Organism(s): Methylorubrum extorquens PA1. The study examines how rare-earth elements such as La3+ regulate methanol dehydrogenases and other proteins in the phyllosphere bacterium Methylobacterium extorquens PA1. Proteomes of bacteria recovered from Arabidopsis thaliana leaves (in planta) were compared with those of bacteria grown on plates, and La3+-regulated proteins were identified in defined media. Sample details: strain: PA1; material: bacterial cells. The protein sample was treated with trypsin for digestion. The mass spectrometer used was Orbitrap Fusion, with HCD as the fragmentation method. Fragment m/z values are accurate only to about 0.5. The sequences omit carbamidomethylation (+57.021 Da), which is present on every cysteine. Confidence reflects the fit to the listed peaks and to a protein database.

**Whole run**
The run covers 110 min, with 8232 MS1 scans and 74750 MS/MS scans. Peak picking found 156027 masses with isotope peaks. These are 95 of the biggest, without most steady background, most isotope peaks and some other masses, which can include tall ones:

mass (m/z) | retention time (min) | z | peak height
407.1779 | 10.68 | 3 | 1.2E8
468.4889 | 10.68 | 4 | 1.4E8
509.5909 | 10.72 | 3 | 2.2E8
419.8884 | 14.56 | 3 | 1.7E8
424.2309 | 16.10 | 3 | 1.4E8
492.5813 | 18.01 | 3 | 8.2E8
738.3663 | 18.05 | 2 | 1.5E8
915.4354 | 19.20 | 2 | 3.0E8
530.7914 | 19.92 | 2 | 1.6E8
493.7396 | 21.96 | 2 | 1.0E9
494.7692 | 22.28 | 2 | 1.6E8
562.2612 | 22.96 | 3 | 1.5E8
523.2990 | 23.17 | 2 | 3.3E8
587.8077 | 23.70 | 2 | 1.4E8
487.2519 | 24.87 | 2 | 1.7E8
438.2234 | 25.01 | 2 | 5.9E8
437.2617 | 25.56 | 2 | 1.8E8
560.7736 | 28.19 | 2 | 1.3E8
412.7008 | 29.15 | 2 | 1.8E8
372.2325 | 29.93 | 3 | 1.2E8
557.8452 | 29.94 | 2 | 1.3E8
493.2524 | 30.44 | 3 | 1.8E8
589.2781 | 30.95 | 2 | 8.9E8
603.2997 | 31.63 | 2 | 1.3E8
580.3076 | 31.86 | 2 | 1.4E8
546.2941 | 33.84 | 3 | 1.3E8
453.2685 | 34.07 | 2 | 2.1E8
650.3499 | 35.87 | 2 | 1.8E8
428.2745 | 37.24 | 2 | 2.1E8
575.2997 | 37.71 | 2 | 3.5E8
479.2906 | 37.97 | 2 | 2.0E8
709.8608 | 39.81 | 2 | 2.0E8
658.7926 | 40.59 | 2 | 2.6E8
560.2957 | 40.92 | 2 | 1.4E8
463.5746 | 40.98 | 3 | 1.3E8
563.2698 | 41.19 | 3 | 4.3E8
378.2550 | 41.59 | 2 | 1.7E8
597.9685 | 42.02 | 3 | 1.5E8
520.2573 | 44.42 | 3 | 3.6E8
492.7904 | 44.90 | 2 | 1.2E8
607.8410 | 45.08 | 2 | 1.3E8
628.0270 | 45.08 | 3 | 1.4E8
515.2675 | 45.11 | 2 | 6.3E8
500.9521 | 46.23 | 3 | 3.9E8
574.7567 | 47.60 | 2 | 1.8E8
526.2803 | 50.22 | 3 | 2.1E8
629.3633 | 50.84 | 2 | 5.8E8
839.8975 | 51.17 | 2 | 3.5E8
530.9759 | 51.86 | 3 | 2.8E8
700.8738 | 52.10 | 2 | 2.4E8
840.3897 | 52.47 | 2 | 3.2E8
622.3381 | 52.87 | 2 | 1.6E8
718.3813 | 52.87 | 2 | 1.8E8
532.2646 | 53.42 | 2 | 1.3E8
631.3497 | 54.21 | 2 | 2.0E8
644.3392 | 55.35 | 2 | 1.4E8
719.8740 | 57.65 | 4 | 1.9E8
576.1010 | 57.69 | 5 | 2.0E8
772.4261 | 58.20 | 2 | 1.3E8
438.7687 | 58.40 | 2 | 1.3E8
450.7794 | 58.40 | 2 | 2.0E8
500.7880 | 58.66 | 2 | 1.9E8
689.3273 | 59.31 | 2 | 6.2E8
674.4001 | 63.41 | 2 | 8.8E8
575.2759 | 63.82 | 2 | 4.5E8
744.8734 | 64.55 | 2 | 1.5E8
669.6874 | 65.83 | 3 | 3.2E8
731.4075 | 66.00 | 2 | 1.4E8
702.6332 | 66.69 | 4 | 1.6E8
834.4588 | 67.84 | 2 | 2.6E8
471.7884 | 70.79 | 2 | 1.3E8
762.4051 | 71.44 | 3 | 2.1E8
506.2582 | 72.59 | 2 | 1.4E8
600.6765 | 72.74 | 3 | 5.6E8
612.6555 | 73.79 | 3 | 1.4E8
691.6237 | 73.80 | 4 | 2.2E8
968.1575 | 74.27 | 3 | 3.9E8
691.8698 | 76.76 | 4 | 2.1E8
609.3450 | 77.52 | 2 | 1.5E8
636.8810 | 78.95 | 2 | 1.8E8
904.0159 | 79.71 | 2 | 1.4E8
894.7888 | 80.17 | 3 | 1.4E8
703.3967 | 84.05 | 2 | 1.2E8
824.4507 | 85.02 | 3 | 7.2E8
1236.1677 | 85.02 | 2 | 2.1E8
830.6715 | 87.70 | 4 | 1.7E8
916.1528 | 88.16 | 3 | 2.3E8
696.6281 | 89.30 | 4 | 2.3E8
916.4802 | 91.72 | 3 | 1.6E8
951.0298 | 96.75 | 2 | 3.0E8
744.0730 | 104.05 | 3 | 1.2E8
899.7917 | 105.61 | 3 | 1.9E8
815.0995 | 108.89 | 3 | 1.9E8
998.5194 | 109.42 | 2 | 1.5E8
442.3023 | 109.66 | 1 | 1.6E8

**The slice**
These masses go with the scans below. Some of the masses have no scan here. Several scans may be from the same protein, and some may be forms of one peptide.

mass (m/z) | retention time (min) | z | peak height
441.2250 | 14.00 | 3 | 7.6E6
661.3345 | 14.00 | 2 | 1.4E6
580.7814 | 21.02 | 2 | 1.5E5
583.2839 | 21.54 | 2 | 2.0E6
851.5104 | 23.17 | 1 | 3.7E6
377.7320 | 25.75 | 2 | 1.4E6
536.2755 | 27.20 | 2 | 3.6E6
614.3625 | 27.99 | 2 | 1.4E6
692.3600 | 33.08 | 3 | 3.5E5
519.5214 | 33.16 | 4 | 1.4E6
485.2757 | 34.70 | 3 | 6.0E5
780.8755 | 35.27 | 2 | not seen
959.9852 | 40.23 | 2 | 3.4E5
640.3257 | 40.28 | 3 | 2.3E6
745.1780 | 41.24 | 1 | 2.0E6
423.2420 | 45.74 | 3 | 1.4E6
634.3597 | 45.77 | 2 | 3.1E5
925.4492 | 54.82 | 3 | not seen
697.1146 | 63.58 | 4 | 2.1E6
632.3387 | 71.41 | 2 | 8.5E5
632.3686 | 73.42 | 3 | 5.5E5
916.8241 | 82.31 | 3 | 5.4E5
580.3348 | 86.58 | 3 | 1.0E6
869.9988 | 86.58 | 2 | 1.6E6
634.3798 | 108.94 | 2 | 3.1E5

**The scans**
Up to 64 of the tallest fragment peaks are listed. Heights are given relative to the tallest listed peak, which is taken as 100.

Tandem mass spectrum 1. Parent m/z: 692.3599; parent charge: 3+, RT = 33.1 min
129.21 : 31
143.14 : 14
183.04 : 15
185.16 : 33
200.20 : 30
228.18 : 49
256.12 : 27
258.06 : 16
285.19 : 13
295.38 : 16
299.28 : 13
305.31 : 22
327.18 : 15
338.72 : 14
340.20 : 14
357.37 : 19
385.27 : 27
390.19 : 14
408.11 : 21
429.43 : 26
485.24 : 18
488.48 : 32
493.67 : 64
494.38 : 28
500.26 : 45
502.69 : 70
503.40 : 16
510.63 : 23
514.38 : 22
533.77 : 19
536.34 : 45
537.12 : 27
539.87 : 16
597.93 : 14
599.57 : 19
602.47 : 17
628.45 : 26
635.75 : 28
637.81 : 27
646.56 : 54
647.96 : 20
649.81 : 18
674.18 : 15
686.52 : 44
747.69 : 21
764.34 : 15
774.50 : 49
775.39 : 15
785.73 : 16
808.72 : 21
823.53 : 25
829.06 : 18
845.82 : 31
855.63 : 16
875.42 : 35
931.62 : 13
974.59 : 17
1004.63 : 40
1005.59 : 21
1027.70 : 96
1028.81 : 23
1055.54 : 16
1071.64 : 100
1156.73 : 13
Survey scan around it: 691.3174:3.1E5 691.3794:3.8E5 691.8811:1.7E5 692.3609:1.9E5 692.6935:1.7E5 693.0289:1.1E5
Matched peaks: 129.21 -> a1, 295.38 -> b5^2+, 357.37 -> a3, 385.27 -> b3, 390.19 -> y4, 502.69 -> b9^2+, 514.38 -> b4-H2O, 536.34 -> y10^2+, 628.45 -> b6-H2O or y6-H2O, 646.56 -> y6 or b6, 686.52 -> precursor-H2O^3+, 774.50 -> y7, 775.39 -> y7 iso1, 845.82 -> y16^2+, 974.59 -> y9, 1004.63 -> b9, 1005.59 -> b9 iso1, 1071.64 -> y10
Suggested sequence: RIDFGGTKEPSIQQQGASR, probability 99%

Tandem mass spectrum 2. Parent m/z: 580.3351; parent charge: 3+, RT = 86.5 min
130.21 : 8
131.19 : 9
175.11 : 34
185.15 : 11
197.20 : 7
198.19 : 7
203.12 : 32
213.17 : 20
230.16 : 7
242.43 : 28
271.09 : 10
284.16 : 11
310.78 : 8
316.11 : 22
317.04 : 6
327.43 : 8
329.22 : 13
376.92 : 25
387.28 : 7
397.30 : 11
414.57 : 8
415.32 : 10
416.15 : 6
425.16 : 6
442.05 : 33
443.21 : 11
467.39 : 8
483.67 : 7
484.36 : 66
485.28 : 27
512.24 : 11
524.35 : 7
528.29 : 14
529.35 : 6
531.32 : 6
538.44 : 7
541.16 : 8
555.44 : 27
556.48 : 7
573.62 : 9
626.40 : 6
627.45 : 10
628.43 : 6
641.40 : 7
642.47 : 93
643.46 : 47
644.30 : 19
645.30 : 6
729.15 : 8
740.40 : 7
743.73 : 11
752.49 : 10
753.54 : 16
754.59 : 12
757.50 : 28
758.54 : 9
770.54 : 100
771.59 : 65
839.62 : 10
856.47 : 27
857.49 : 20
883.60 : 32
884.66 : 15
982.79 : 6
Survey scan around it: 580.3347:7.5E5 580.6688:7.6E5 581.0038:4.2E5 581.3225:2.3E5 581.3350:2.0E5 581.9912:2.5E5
Matched peaks: 175.11 -> y1 or a2, 185.15 -> b2-H2O, 203.12 -> b2, 316.11 -> b3, 387.28 -> y3, 397.30 -> b4-H2O, 415.32 -> b4, 442.05 -> y8^2+, 467.39 -> y4-NH3, 484.36 -> y4, 528.29 -> b5, 529.35 -> b5 iso1, 538.44 -> y5-NH3, 555.44 -> y5, 556.48 -> y5 iso1, 642.47 -> y6, 740.40 -> b7-NH3, 752.49 -> y7-H2O, 753.54 -> y7-NH3, 757.50 -> b7, 758.54 -> b7 iso1, 770.54 -> y7, 856.47 -> b8, 883.60 -> y8, 884.66 -> y8 iso1, 982.79 -> y9
Suggested sequence: MAIVLDNVIQSAPVIR, probability 99%

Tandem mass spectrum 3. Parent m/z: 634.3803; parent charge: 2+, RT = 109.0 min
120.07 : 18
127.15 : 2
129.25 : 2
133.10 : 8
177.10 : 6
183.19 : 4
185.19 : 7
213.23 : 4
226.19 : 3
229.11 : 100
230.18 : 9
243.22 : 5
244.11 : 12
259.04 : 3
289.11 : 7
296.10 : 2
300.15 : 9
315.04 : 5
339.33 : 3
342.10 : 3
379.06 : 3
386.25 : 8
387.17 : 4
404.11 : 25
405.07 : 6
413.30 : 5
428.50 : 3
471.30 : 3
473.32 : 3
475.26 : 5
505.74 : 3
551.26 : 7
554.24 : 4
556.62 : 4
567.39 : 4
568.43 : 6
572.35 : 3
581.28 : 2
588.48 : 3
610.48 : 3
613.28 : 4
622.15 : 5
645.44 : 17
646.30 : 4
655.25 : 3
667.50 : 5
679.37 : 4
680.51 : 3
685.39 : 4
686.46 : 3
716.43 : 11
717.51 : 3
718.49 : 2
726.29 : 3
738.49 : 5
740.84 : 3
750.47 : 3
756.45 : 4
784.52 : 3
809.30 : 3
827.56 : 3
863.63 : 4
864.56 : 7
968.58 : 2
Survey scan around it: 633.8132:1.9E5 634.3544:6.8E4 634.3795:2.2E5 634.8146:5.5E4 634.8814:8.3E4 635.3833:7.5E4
Matched peaks: 185.19 -> a2, 213.23 -> b2, 229.11 -> y2, 296.10 -> b3-H2O, 300.15 -> y3, 667.50 -> b6-H2O, 685.39 -> b6, 784.52 -> b7, 968.58 -> b9
Suggested sequence: LVTLEEVLAAPL, probability 98%

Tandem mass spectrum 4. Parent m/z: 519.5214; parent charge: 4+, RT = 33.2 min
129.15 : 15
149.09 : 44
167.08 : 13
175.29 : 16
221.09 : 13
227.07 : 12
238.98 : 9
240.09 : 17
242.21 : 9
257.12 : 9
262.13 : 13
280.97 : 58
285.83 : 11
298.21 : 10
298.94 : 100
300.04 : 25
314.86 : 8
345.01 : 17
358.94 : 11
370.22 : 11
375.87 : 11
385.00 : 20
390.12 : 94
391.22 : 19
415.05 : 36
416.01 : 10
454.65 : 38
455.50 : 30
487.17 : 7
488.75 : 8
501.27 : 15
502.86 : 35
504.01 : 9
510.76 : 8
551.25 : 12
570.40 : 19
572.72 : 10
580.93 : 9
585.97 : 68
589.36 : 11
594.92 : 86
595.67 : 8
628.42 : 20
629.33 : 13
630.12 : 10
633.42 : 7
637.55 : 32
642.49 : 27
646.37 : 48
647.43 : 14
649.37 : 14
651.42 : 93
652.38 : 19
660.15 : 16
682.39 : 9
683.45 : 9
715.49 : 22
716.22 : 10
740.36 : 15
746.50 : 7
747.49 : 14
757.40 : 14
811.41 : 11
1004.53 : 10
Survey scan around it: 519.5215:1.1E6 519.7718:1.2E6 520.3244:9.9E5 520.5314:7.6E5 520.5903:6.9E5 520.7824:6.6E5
Same neutral mass as scan 1, at another charge and at about the same time. Recurring here: that scan's b9, b9^2+ and y4.
Matched peaks: 129.15 -> a1, 175.29 -> y1, 242.21 -> a2, 262.13 -> y2, 390.12 -> y4, 391.22 -> y4 iso1, 501.27 -> y5-NH3, 502.86 -> b9^2+, 551.25 -> b10^2+, 585.97 -> b11-H2O^2+, 589.36 -> b5, 594.92 -> b11^2+, 642.49 -> b12-H2O^2+, 646.37 -> y6 or b6, 651.42 -> b12^2+, 715.49 -> y13^2+ or b13^2+, 747.49 -> b7, 757.40 -> y7-NH3, 1004.53 -> b9
Suggested sequence: RIDFGGTKEPSIQQQGASR, probability 99%

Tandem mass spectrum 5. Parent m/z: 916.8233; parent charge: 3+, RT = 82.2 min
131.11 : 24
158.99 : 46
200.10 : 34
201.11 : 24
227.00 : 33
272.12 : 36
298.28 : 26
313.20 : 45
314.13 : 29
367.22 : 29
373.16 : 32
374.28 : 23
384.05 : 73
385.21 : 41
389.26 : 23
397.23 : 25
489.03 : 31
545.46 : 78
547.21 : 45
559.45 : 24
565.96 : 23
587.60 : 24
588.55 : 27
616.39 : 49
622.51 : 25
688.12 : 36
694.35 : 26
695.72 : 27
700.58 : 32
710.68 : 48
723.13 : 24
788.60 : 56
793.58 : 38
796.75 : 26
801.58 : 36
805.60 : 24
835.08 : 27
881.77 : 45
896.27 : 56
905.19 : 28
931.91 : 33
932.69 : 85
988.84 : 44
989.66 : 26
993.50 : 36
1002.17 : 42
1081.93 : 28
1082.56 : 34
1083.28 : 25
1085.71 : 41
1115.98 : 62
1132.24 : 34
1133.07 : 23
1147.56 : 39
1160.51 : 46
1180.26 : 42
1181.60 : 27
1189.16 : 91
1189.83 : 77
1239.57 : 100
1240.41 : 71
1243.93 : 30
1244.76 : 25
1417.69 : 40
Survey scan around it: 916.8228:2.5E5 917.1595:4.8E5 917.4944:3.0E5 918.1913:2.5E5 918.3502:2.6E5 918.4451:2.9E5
Matched peaks: 131.11 -> a2, 158.99 -> b2, 272.12 -> b3, 373.16 -> b4, 587.60 -> y5, 622.51 -> y11^2+, 700.58 -> y6, 881.77 -> y16^2+, 931.91 -> y17^2+, 988.84 -> y18^2+, 1081.93 -> b22^2+, 1160.51 -> y22^2+, 1239.57 -> y24^2+, 1243.93 -> y11, 1244.76 -> y11 iso1
Suggested sequence: SAITGGTGQITGNFTVKDANDLSVLLR, probability 99%

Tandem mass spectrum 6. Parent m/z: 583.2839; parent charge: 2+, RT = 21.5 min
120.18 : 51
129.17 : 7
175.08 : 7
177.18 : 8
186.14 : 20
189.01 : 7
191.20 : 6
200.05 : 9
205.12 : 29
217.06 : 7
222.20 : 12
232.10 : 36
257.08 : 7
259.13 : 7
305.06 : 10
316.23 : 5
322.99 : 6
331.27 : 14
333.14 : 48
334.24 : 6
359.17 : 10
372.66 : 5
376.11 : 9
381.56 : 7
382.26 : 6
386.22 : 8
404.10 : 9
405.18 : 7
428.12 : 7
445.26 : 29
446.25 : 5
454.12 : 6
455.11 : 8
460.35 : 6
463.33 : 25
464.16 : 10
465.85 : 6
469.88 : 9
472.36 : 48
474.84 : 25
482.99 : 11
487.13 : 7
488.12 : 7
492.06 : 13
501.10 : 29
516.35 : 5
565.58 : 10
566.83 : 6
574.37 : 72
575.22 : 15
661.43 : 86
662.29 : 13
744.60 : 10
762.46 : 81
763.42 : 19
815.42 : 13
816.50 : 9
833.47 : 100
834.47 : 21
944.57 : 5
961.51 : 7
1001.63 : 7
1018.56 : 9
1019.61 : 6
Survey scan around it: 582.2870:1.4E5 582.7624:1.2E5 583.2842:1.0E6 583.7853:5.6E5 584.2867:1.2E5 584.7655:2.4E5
Matched peaks: 175.08 -> y1, 177.18 -> a2, 205.12 -> b2, 232.10 -> y2, 316.23 -> b3-NH3, 331.27 -> y3, 333.14 -> b3, 386.22 -> b4-H2O, 404.10 -> b4, 445.26 -> y4, 446.25 -> y4 iso1, 472.36 -> y9-H2O^2+, 661.43 -> y6, 662.29 -> y6 iso1, 762.46 -> y7, 763.42 -> y7 iso1, 815.42 -> y8-H2O, 833.47 -> y8, 834.47 -> y8 iso1, 944.57 -> y9-NH3, 961.51 -> y9, 1018.56 -> y10, 1019.61 -> y10 iso1
Suggested sequence: FGQATSENVGR, probability 99%

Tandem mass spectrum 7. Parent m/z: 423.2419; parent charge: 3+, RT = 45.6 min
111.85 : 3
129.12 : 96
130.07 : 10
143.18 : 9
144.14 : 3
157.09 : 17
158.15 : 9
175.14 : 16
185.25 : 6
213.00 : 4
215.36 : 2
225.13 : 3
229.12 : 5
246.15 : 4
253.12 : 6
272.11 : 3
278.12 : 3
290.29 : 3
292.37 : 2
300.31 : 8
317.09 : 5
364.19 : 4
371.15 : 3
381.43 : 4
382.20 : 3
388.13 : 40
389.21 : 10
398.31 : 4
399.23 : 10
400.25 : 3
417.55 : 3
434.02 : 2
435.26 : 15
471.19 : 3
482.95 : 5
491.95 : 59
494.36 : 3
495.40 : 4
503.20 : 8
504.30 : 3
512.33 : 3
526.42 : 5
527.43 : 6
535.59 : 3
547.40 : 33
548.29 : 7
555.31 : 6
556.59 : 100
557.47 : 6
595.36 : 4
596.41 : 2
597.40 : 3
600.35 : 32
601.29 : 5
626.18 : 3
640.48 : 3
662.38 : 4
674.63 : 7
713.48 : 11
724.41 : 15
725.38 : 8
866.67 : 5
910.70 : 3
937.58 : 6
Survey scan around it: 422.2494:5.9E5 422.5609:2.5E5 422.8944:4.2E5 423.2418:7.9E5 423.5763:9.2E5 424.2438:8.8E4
Matched peaks: 129.12 -> a2, 157.09 -> b2, 175.14 -> y1, 229.12 -> y2-NH3, 246.15 -> y2, 388.13 -> y4, 389.21 -> y4 iso1, 399.23 -> b4, 400.25 -> b4 iso1, 435.26 -> y8^2+, 491.95 -> y9^2+, 547.40 -> b11^2+, 555.31 -> b5, 556.59 -> y10^2+, 600.35 -> y6, 601.29 -> y6 iso1, 713.48 -> y7
Suggested sequence: GVELRIPDAAAR, probability 99%

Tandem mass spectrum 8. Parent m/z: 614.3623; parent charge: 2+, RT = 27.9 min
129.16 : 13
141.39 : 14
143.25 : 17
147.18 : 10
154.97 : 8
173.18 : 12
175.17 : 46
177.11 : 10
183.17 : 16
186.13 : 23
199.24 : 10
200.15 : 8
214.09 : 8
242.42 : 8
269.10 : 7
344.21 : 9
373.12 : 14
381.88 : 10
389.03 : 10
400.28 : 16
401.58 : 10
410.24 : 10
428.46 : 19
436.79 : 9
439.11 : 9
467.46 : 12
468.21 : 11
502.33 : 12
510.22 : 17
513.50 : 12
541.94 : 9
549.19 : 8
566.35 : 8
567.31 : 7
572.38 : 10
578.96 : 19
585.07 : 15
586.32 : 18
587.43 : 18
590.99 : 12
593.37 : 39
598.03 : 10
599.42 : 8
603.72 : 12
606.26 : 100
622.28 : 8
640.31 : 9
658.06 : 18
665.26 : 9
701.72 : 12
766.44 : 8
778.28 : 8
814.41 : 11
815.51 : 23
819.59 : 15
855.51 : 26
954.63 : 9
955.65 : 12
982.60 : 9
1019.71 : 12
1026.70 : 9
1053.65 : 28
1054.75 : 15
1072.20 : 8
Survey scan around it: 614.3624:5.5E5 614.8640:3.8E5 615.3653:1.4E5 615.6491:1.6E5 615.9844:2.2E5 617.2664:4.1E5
Matched peaks: 129.16 -> a1, 175.17 -> y1, 502.33 -> y4, 606.26 -> precursor-NH3^2+, 814.41 -> y7, 855.51 -> b8, 954.63 -> b9, 982.60 -> y9-H2O, 1053.65 -> b10, 1054.75 -> b10 iso1
Suggested sequence: RAVSQAIEVVR, probability 70% or anything else, probability 30%

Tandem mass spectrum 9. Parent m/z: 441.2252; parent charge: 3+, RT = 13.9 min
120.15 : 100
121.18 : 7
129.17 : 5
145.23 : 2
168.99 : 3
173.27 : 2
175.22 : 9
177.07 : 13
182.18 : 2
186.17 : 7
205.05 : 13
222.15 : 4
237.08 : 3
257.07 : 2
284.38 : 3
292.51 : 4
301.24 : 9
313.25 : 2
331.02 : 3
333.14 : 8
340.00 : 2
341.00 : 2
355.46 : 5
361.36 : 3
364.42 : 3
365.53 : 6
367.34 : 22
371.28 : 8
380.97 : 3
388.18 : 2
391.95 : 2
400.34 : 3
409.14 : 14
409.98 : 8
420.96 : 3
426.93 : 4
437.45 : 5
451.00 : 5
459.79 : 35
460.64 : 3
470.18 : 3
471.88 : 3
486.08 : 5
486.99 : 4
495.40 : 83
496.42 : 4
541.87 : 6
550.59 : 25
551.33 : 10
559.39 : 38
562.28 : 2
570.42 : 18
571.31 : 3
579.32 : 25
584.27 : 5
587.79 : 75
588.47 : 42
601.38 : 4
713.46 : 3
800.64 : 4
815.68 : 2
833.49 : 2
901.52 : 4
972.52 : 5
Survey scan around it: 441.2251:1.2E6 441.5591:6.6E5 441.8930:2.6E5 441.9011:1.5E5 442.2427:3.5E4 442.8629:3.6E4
Relative to scan 6, this peptide measures about 156.10 Da heavier. The peaks in common include that scan's b2, b3 and y1. Shifted by that mass: that scan's y2 to 388.18 (y3 here), y4 to 601.38 (y5 here).
Matched peaks: 120.15 -> immonium F, 175.22 -> y1, 177.07 -> a2, 205.05 -> b2, 333.14 -> b3, 367.34 -> y10-H2O^3+, 388.18 -> y3, 409.14 -> y7^2+ or b8-H2O^2+, 459.79 -> y8^2+, 495.40 -> y9^2+, 550.59 -> y10-H2O^2+ or y10-NH3^2+, 559.39 -> y10^2+, 587.79 -> y11^2+, 601.38 -> y5
Suggested sequence: FGQATSENVGRR, probability 99%

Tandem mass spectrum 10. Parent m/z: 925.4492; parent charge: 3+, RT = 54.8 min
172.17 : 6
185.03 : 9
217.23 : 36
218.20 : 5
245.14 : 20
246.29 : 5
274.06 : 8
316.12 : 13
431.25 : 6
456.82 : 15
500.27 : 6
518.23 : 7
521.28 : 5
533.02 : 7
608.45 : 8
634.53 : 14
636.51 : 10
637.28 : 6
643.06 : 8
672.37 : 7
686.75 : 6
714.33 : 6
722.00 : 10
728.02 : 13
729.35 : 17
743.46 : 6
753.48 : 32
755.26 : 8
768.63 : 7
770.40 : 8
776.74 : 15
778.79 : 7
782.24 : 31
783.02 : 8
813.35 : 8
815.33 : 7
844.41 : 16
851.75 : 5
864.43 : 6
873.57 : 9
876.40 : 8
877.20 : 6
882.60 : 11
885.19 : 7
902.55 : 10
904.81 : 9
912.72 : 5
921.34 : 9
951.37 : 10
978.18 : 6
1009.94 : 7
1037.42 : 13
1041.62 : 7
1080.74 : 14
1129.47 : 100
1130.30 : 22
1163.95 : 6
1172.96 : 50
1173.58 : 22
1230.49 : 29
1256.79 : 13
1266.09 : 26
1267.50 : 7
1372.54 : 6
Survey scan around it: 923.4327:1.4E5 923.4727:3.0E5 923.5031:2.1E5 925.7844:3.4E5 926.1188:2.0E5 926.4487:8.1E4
Matched peaks: 217.23 -> a2, 245.14 -> b2, 316.12 -> b3, 431.25 -> b4, 456.82 -> y9^2+, 518.23 -> b5, 521.28 -> y10^2+, 634.53 -> y18^3+, 643.06 -> y12^2+, 722.00 -> y14^2+, 753.48 -> y22^3+, 782.24 -> y23^3+, 844.41 -> y16^2+ or y25^3+, 912.72 -> y9, 951.37 -> y18^2+ or b19-H2O^2+, 1037.42 -> y20^2+, 1041.62 -> y10, 1080.74 -> y21^2+, 1129.47 -> y22^2+, 1172.96 -> y23^2+, 1230.49 -> y24^2+, 1256.79 -> y25-H2O^2+, 1266.09 -> y25^2+
Suggested sequence: MLADSPSGDVDMLASKDEGGAKVPVER, probability 99%

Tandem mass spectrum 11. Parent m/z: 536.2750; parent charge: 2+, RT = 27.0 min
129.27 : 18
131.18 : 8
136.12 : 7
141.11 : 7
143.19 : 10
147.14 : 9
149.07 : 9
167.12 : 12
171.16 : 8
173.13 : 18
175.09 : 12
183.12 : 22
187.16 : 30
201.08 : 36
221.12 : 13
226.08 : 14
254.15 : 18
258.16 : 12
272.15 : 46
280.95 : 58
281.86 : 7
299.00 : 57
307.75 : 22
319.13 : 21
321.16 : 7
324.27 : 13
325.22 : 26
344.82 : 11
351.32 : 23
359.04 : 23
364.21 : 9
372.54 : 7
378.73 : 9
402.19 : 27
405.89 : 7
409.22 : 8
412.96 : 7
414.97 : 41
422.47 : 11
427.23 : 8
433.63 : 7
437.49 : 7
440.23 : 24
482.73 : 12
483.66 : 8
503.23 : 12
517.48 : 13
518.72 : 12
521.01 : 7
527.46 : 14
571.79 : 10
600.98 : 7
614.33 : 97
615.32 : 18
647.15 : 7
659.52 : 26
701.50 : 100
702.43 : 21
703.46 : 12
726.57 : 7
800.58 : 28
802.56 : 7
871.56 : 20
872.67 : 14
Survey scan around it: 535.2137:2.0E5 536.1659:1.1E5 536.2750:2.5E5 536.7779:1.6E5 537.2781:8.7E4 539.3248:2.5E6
Matched peaks: 173.13 -> a2, 175.09 -> y1, 183.12 -> b2-H2O, 201.08 -> b2, 254.15 -> b3-H2O, 272.15 -> b3, 307.75 -> y6^2+, 351.32 -> y7^2+, 402.19 -> y4, 440.23 -> b5-H2O, 517.48 -> y5, 527.46 -> precursor-H2O^2+, 614.33 -> y6, 615.32 -> y6 iso1, 701.50 -> y7, 702.43 -> y7 iso1, 800.58 -> y8, 871.56 -> y9
Suggested sequence: EAAVSPDGGIR, probability 99%

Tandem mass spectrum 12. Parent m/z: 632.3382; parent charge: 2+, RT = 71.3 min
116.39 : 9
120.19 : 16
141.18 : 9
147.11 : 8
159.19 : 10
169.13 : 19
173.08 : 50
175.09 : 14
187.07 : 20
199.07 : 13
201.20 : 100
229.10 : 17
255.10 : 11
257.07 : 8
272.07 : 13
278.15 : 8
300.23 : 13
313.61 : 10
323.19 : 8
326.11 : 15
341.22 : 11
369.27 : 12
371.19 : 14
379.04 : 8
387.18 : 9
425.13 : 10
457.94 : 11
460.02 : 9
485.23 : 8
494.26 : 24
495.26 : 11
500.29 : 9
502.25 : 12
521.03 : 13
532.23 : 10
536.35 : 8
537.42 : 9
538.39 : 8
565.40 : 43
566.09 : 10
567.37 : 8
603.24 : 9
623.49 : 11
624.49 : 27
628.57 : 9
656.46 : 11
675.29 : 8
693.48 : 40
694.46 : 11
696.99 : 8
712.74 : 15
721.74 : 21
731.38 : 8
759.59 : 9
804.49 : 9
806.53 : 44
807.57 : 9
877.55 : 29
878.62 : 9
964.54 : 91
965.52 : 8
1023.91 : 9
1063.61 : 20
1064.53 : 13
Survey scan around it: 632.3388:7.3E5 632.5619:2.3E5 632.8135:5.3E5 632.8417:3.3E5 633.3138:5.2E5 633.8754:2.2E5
Matched peaks: 120.19 -> immonium F, 173.08 -> a2, 175.09 -> y1, 201.20 -> b2, 300.23 -> b3, 369.27 -> b4-H2O, 387.18 -> b4, 494.26 -> y4, 495.26 -> y4 iso1, 565.40 -> y5, 623.49 -> precursor-H2O^2+, 693.48 -> y6, 694.46 -> y6 iso1, 806.53 -> y7, 807.57 -> y7 iso1, 877.55 -> y8, 878.62 -> y8 iso1, 964.54 -> y9, 965.52 -> y9 iso1, 1063.61 -> y10, 1064.53 -> y10 iso1
Suggested sequence: SLVSALQAGFDR, probability 99%

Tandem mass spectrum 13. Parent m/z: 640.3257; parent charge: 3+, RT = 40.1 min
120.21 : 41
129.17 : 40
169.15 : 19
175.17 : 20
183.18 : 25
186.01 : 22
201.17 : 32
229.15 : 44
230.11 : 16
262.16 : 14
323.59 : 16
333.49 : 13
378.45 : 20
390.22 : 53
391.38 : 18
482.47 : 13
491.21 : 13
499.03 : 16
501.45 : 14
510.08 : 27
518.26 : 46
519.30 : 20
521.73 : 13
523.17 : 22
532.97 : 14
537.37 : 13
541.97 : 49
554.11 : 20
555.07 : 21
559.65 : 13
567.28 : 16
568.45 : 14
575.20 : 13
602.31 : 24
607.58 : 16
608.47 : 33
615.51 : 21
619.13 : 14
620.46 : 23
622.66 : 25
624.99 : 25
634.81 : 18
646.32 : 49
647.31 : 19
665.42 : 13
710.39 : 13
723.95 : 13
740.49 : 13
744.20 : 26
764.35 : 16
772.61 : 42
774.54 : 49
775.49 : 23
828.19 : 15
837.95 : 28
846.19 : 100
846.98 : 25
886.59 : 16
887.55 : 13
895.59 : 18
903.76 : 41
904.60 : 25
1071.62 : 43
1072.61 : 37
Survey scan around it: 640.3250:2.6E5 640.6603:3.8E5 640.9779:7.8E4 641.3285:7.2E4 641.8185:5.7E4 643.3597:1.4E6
Against scan 4, this peptide measures about 156.10 Da lighter. Recurring here: that scan's y1, y2 and y4.
Matched peaks: 120.21 -> immonium F, 175.17 -> y1, 201.17 -> a2, 229.15 -> b2, 262.16 -> y2, 390.22 -> y4, 391.38 -> y4 iso1, 518.26 -> y5, 519.30 -> y5 iso1, 646.32 -> y6, 647.31 -> y6 iso1, 744.20 -> y14^2+, 772.61 -> y15^2+, 774.54 -> y7, 775.49 -> y7 iso1, 846.19 -> y16^2+, 903.76 -> y17^2+, 1071.62 -> y10, 1072.61 -> y10 iso1
Suggested sequence: IDFGGTKEPSIQQQGASR, probability 99%

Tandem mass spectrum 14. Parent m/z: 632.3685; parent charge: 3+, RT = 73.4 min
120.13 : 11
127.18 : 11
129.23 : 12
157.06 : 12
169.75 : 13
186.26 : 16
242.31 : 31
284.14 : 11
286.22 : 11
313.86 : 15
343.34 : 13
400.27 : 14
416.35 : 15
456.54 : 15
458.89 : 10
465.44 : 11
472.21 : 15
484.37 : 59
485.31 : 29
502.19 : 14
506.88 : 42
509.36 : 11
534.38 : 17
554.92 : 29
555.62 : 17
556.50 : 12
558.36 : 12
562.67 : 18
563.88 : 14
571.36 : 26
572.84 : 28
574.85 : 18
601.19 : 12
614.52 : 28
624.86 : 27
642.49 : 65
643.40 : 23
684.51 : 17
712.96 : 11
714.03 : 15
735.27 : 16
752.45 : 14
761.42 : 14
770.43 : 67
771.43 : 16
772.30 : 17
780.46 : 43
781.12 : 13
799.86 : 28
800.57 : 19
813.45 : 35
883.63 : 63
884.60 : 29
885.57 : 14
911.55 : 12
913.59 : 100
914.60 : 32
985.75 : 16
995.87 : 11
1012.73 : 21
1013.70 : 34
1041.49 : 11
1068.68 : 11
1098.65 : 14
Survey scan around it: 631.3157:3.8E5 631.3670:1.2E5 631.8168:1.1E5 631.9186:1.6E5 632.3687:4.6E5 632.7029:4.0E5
Against scan 2, this peptide measures about 156.10 Da heavier. Recurring here: scan 2's y4, y5, y6, y7 and y8. Shifted by that mass: that scan's b3 to 472.21 (b4 here), b4 to 571.36 (b5 here), b5 to 684.51 (b6 here), b7 to 913.59 (b8 here), b8 to 1012.73 (b9 here).
Matched peaks: 129.23 -> a1, 286.22 -> b5^2+, 400.27 -> b7^2+, 472.21 -> b4, 484.37 -> y4, 506.88 -> b9^2+, 555.62 -> y5, 571.36 -> b5, 642.49 -> y6, 643.40 -> y6 iso1, 684.51 -> b6, 752.45 -> y7-H2O, 770.43 -> y7, 771.43 -> y7 iso1, 883.63 -> y8, 884.60 -> y8 iso1, 913.59 -> b8, 914.60 -> b8 iso1, 1012.73 -> b9
Suggested sequence: RMAIVLDNVIQSAPVIR, probability 99%

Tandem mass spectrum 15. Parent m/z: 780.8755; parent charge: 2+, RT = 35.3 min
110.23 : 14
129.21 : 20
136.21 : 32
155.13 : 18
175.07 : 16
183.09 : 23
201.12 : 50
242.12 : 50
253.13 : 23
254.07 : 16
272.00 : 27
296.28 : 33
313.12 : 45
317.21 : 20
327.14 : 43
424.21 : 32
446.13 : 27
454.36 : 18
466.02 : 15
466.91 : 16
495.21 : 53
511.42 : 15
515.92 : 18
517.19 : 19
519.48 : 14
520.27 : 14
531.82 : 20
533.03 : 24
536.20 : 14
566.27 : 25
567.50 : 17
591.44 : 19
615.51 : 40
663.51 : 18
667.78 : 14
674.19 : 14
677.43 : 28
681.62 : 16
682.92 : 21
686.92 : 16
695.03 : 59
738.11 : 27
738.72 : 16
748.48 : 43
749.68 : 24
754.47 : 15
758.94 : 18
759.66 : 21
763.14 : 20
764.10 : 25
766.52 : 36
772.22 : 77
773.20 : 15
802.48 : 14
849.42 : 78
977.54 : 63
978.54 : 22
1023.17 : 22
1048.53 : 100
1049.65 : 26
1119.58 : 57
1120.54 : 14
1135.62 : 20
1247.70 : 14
Matched peaks: 175.07 -> y1, 183.09 -> b2-H2O, 201.12 -> b2, 296.28 -> b3-H2O, 317.21 -> y3, 424.21 -> b4-H2O, 446.13 -> y4, 495.21 -> b5-H2O, 517.19 -> y5, 566.27 -> b6-H2O, 677.43 -> y6, 748.48 -> y7, 749.68 -> y7 iso1, 772.22 -> precursor-H2O^2+, 849.42 -> y8, 977.54 -> y9, 978.54 -> y9 iso1, 1048.53 -> y10, 1049.65 -> y10 iso1, 1119.58 -> y11, 1120.54 -> y11 iso1, 1247.70 -> y12
Suggested sequence: EALQAAQTACAEAAR, probability 99%

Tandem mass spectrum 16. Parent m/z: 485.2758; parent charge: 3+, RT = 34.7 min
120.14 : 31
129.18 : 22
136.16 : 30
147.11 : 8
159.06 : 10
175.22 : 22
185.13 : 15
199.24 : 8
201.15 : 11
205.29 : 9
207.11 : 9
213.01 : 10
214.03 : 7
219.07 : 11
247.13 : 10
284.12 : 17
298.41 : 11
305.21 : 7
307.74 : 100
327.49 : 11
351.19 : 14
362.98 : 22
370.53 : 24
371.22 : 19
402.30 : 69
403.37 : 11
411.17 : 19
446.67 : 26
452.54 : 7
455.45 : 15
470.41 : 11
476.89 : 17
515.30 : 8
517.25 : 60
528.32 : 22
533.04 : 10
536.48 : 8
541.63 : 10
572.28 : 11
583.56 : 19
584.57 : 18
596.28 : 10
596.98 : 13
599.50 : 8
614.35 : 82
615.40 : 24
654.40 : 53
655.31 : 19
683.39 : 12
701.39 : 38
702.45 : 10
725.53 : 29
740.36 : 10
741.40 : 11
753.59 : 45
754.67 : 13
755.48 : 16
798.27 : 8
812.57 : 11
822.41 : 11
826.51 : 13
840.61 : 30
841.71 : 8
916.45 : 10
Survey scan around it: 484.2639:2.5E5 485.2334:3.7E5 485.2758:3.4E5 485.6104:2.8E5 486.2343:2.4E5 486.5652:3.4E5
Relative to scan 11, this peptide measures about 382.27 Da heavier. Shared peaks include scan 11's y1, y4, y5, y6, y6^2+, y7 and y7^2+. Shifted by that mass: scan 11's b3 to 654.40 (b6 here).
Matched peaks: 175.22 -> y1, 199.24 -> a2, 307.74 -> y6^2+, 351.19 -> y7^2+, 402.30 -> y4, 403.37 -> y4 iso1, 517.25 -> y5, 536.48 -> y11^2+, 583.56 -> b5 or b12^2+, 596.28 -> y6-H2O, 614.35 -> y6, 615.40 -> y6 iso1, 654.40 -> b6, 655.31 -> b6 iso1, 701.39 -> y7, 702.45 -> y7 iso1, 753.59 -> b7, 754.67 -> b7 iso1, 840.61 -> b8, 841.71 -> b8 iso1
Suggested sequence: ILREAAVSPDGGIR, probability 99%

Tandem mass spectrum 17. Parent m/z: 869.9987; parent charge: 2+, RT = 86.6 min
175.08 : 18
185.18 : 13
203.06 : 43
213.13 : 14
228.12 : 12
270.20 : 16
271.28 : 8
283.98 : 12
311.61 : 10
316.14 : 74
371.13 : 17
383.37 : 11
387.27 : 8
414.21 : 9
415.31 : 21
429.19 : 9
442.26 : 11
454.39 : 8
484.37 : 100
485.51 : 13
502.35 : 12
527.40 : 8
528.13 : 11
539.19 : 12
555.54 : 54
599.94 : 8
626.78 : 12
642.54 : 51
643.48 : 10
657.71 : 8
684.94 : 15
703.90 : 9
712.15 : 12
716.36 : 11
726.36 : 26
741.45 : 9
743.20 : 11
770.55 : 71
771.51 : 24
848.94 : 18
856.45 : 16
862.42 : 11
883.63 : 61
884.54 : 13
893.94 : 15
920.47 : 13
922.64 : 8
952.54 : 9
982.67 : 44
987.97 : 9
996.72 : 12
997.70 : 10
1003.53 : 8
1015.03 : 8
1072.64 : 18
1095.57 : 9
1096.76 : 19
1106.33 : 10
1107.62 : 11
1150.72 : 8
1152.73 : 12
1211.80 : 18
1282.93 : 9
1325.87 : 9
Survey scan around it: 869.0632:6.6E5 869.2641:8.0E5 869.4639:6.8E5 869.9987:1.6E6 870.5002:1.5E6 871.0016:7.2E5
Same neutral mass as scan 2, at another charge and at about the same time. Shared peaks include that scan's b8, y4, y5, y6, y7, y8, y8^2+ and y9.
Matched peaks: 175.08 -> y1 or a2, 185.18 -> b2-H2O, 203.06 -> b2, 270.20 -> y2-H2O, 316.14 -> b3, 387.27 -> y3 or a4, 415.31 -> b4, 442.26 -> y8^2+, 484.37 -> y4, 485.51 -> y4 iso1, 555.54 -> y5, 642.54 -> y6, 770.55 -> y7, 771.51 -> y7 iso1, 856.45 -> b8, 883.63 -> y8, 884.54 -> y8 iso1, 952.54 -> b9-NH3, 982.67 -> y9, 1096.76 -> y10, 1211.80 -> y11
Suggested sequence: MAIVLDNVIQSAPVIR, probability 99%

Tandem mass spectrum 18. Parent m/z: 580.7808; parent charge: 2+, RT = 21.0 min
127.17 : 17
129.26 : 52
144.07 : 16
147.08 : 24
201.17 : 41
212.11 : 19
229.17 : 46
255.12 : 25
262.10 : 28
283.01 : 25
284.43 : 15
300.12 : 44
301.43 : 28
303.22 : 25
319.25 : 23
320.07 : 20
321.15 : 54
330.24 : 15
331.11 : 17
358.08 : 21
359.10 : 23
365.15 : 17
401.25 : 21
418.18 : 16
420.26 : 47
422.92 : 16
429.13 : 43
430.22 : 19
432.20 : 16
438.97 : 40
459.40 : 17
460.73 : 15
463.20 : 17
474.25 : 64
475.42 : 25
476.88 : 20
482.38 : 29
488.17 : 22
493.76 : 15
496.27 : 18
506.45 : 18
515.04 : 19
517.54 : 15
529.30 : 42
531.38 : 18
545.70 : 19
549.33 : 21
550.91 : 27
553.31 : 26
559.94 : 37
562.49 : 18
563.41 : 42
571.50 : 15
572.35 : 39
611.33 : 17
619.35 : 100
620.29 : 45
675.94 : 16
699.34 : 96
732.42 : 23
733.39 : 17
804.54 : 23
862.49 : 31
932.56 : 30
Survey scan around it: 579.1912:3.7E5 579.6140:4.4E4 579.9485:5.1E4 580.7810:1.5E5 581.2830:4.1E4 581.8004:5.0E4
Matched peaks: 201.17 -> a2, 229.17 -> b2, 330.24 -> a3 or y3-NH3, 358.08 -> b3, 401.25 -> a4, 429.13 -> b4, 531.38 -> y11^2+, 562.49 -> y6, 619.35 -> y7, 620.29 -> y7 iso1, 732.42 -> y8, 932.56 -> y10
Suggested sequence: VEEAIGSAGGDR, probability 99%

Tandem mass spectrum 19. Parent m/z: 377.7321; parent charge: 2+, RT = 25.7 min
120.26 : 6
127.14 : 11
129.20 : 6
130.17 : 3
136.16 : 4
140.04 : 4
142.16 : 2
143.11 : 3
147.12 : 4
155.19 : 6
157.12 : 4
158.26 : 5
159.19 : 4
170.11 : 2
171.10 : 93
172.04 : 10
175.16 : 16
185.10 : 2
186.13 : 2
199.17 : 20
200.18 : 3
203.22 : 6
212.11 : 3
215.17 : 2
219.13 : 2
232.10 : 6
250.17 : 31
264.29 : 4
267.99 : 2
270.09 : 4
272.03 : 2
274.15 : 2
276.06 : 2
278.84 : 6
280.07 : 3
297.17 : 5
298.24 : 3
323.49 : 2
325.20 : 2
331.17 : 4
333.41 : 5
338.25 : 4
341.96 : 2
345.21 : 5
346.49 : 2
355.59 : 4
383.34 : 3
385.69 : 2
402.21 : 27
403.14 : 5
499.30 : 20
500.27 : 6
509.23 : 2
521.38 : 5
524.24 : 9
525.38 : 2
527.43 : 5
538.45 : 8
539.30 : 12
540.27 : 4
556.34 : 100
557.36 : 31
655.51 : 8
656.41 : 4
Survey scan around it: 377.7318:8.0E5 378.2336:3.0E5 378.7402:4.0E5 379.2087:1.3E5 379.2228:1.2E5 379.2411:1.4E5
Matched peaks: 157.12 -> y1-H2O, 171.10 -> a2, 175.16 -> y1, 199.17 -> b2, 215.17 -> y2-NH3, 232.10 -> y2, 250.17 -> y5^2+, 345.21 -> y3, 402.21 -> y4, 403.14 -> y4 iso1, 499.30 -> y5, 500.27 -> y5 iso1, 539.30 -> y6-NH3, 540.27 -> y6-NH3 iso1, 556.34 -> y6, 557.36 -> y6 iso1
Suggested sequence: VVGPGLGR, probability 99%

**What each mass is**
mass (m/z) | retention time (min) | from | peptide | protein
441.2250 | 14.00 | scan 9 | FGQATSENVGRR | secD
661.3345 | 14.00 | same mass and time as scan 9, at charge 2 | FGQATSENVGRR | secD
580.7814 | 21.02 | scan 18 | VEEAIGSAGGDR | AAA family ATPase (A0AAX3WFT2)
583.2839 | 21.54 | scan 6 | FGQATSENVGR | secD
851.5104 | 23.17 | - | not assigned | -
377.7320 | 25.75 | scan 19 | VVGPGLGR | secD
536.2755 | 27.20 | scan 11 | EAAVSPDGGIR | secD
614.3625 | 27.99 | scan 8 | RAVSQAIEVVR (uncertain) | secD, if the peptide is right
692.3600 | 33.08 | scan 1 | RIDFGGTKEPSIQQQGASR | secD
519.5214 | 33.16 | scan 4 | RIDFGGTKEPSIQQQGASR | secD
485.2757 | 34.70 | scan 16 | ILREAAVSPDGGIR | secD
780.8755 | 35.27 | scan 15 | EALQAAQTACAEAAR | AAA family ATPase (A0AAX3WFT2)
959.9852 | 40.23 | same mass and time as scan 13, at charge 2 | IDFGGTKEPSIQQQGASR | secD
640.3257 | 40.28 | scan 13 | IDFGGTKEPSIQQQGASR | secD
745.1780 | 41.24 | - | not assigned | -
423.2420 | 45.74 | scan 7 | GVELRIPDAAAR | secD
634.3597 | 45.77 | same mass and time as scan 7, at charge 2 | GVELRIPDAAAR | secD
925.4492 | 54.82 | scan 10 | MLADSPSGDVDMLASKDEGGAKVPVER | secD
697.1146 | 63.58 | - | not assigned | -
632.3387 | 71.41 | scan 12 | SLVSALQAGFDR | secD
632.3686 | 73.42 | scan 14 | RMAIVLDNVIQSAPVIR | secD
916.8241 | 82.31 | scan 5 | SAITGGTGQITGNFTVKDANDLSVLLR | secD
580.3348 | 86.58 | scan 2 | MAIVLDNVIQSAPVIR | secD
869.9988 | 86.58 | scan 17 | MAIVLDNVIQSAPVIR | secD
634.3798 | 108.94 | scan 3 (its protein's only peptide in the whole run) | LVTLEEVLAAPL | Adenylate cyclase (A0A1S1P031) (rests on one peptide)

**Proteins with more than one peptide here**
- Scans 1, 2, 4, 5, 6, 7, 9, 10, 11, 12, 13, 14, 16, 17 and 19: 13 peptides of Protein translocase subunit SecD (secD, A0A1S1P3C0, Methylorubrum extorquens). These scans cover residues 89-102, 107-118, 180-198, 226-252, 289-343, 358-365 and 454-465 of its 532 residues. Scan 8 may belong here too.
- Scans 15 and 18: 2 peptides of AAA family ATPase (KEC54_01275, A0AAX3WFT2, Methylorubrum extorquens). These scans cover residues 917-931 and 1081-1092 of its 1248 residues.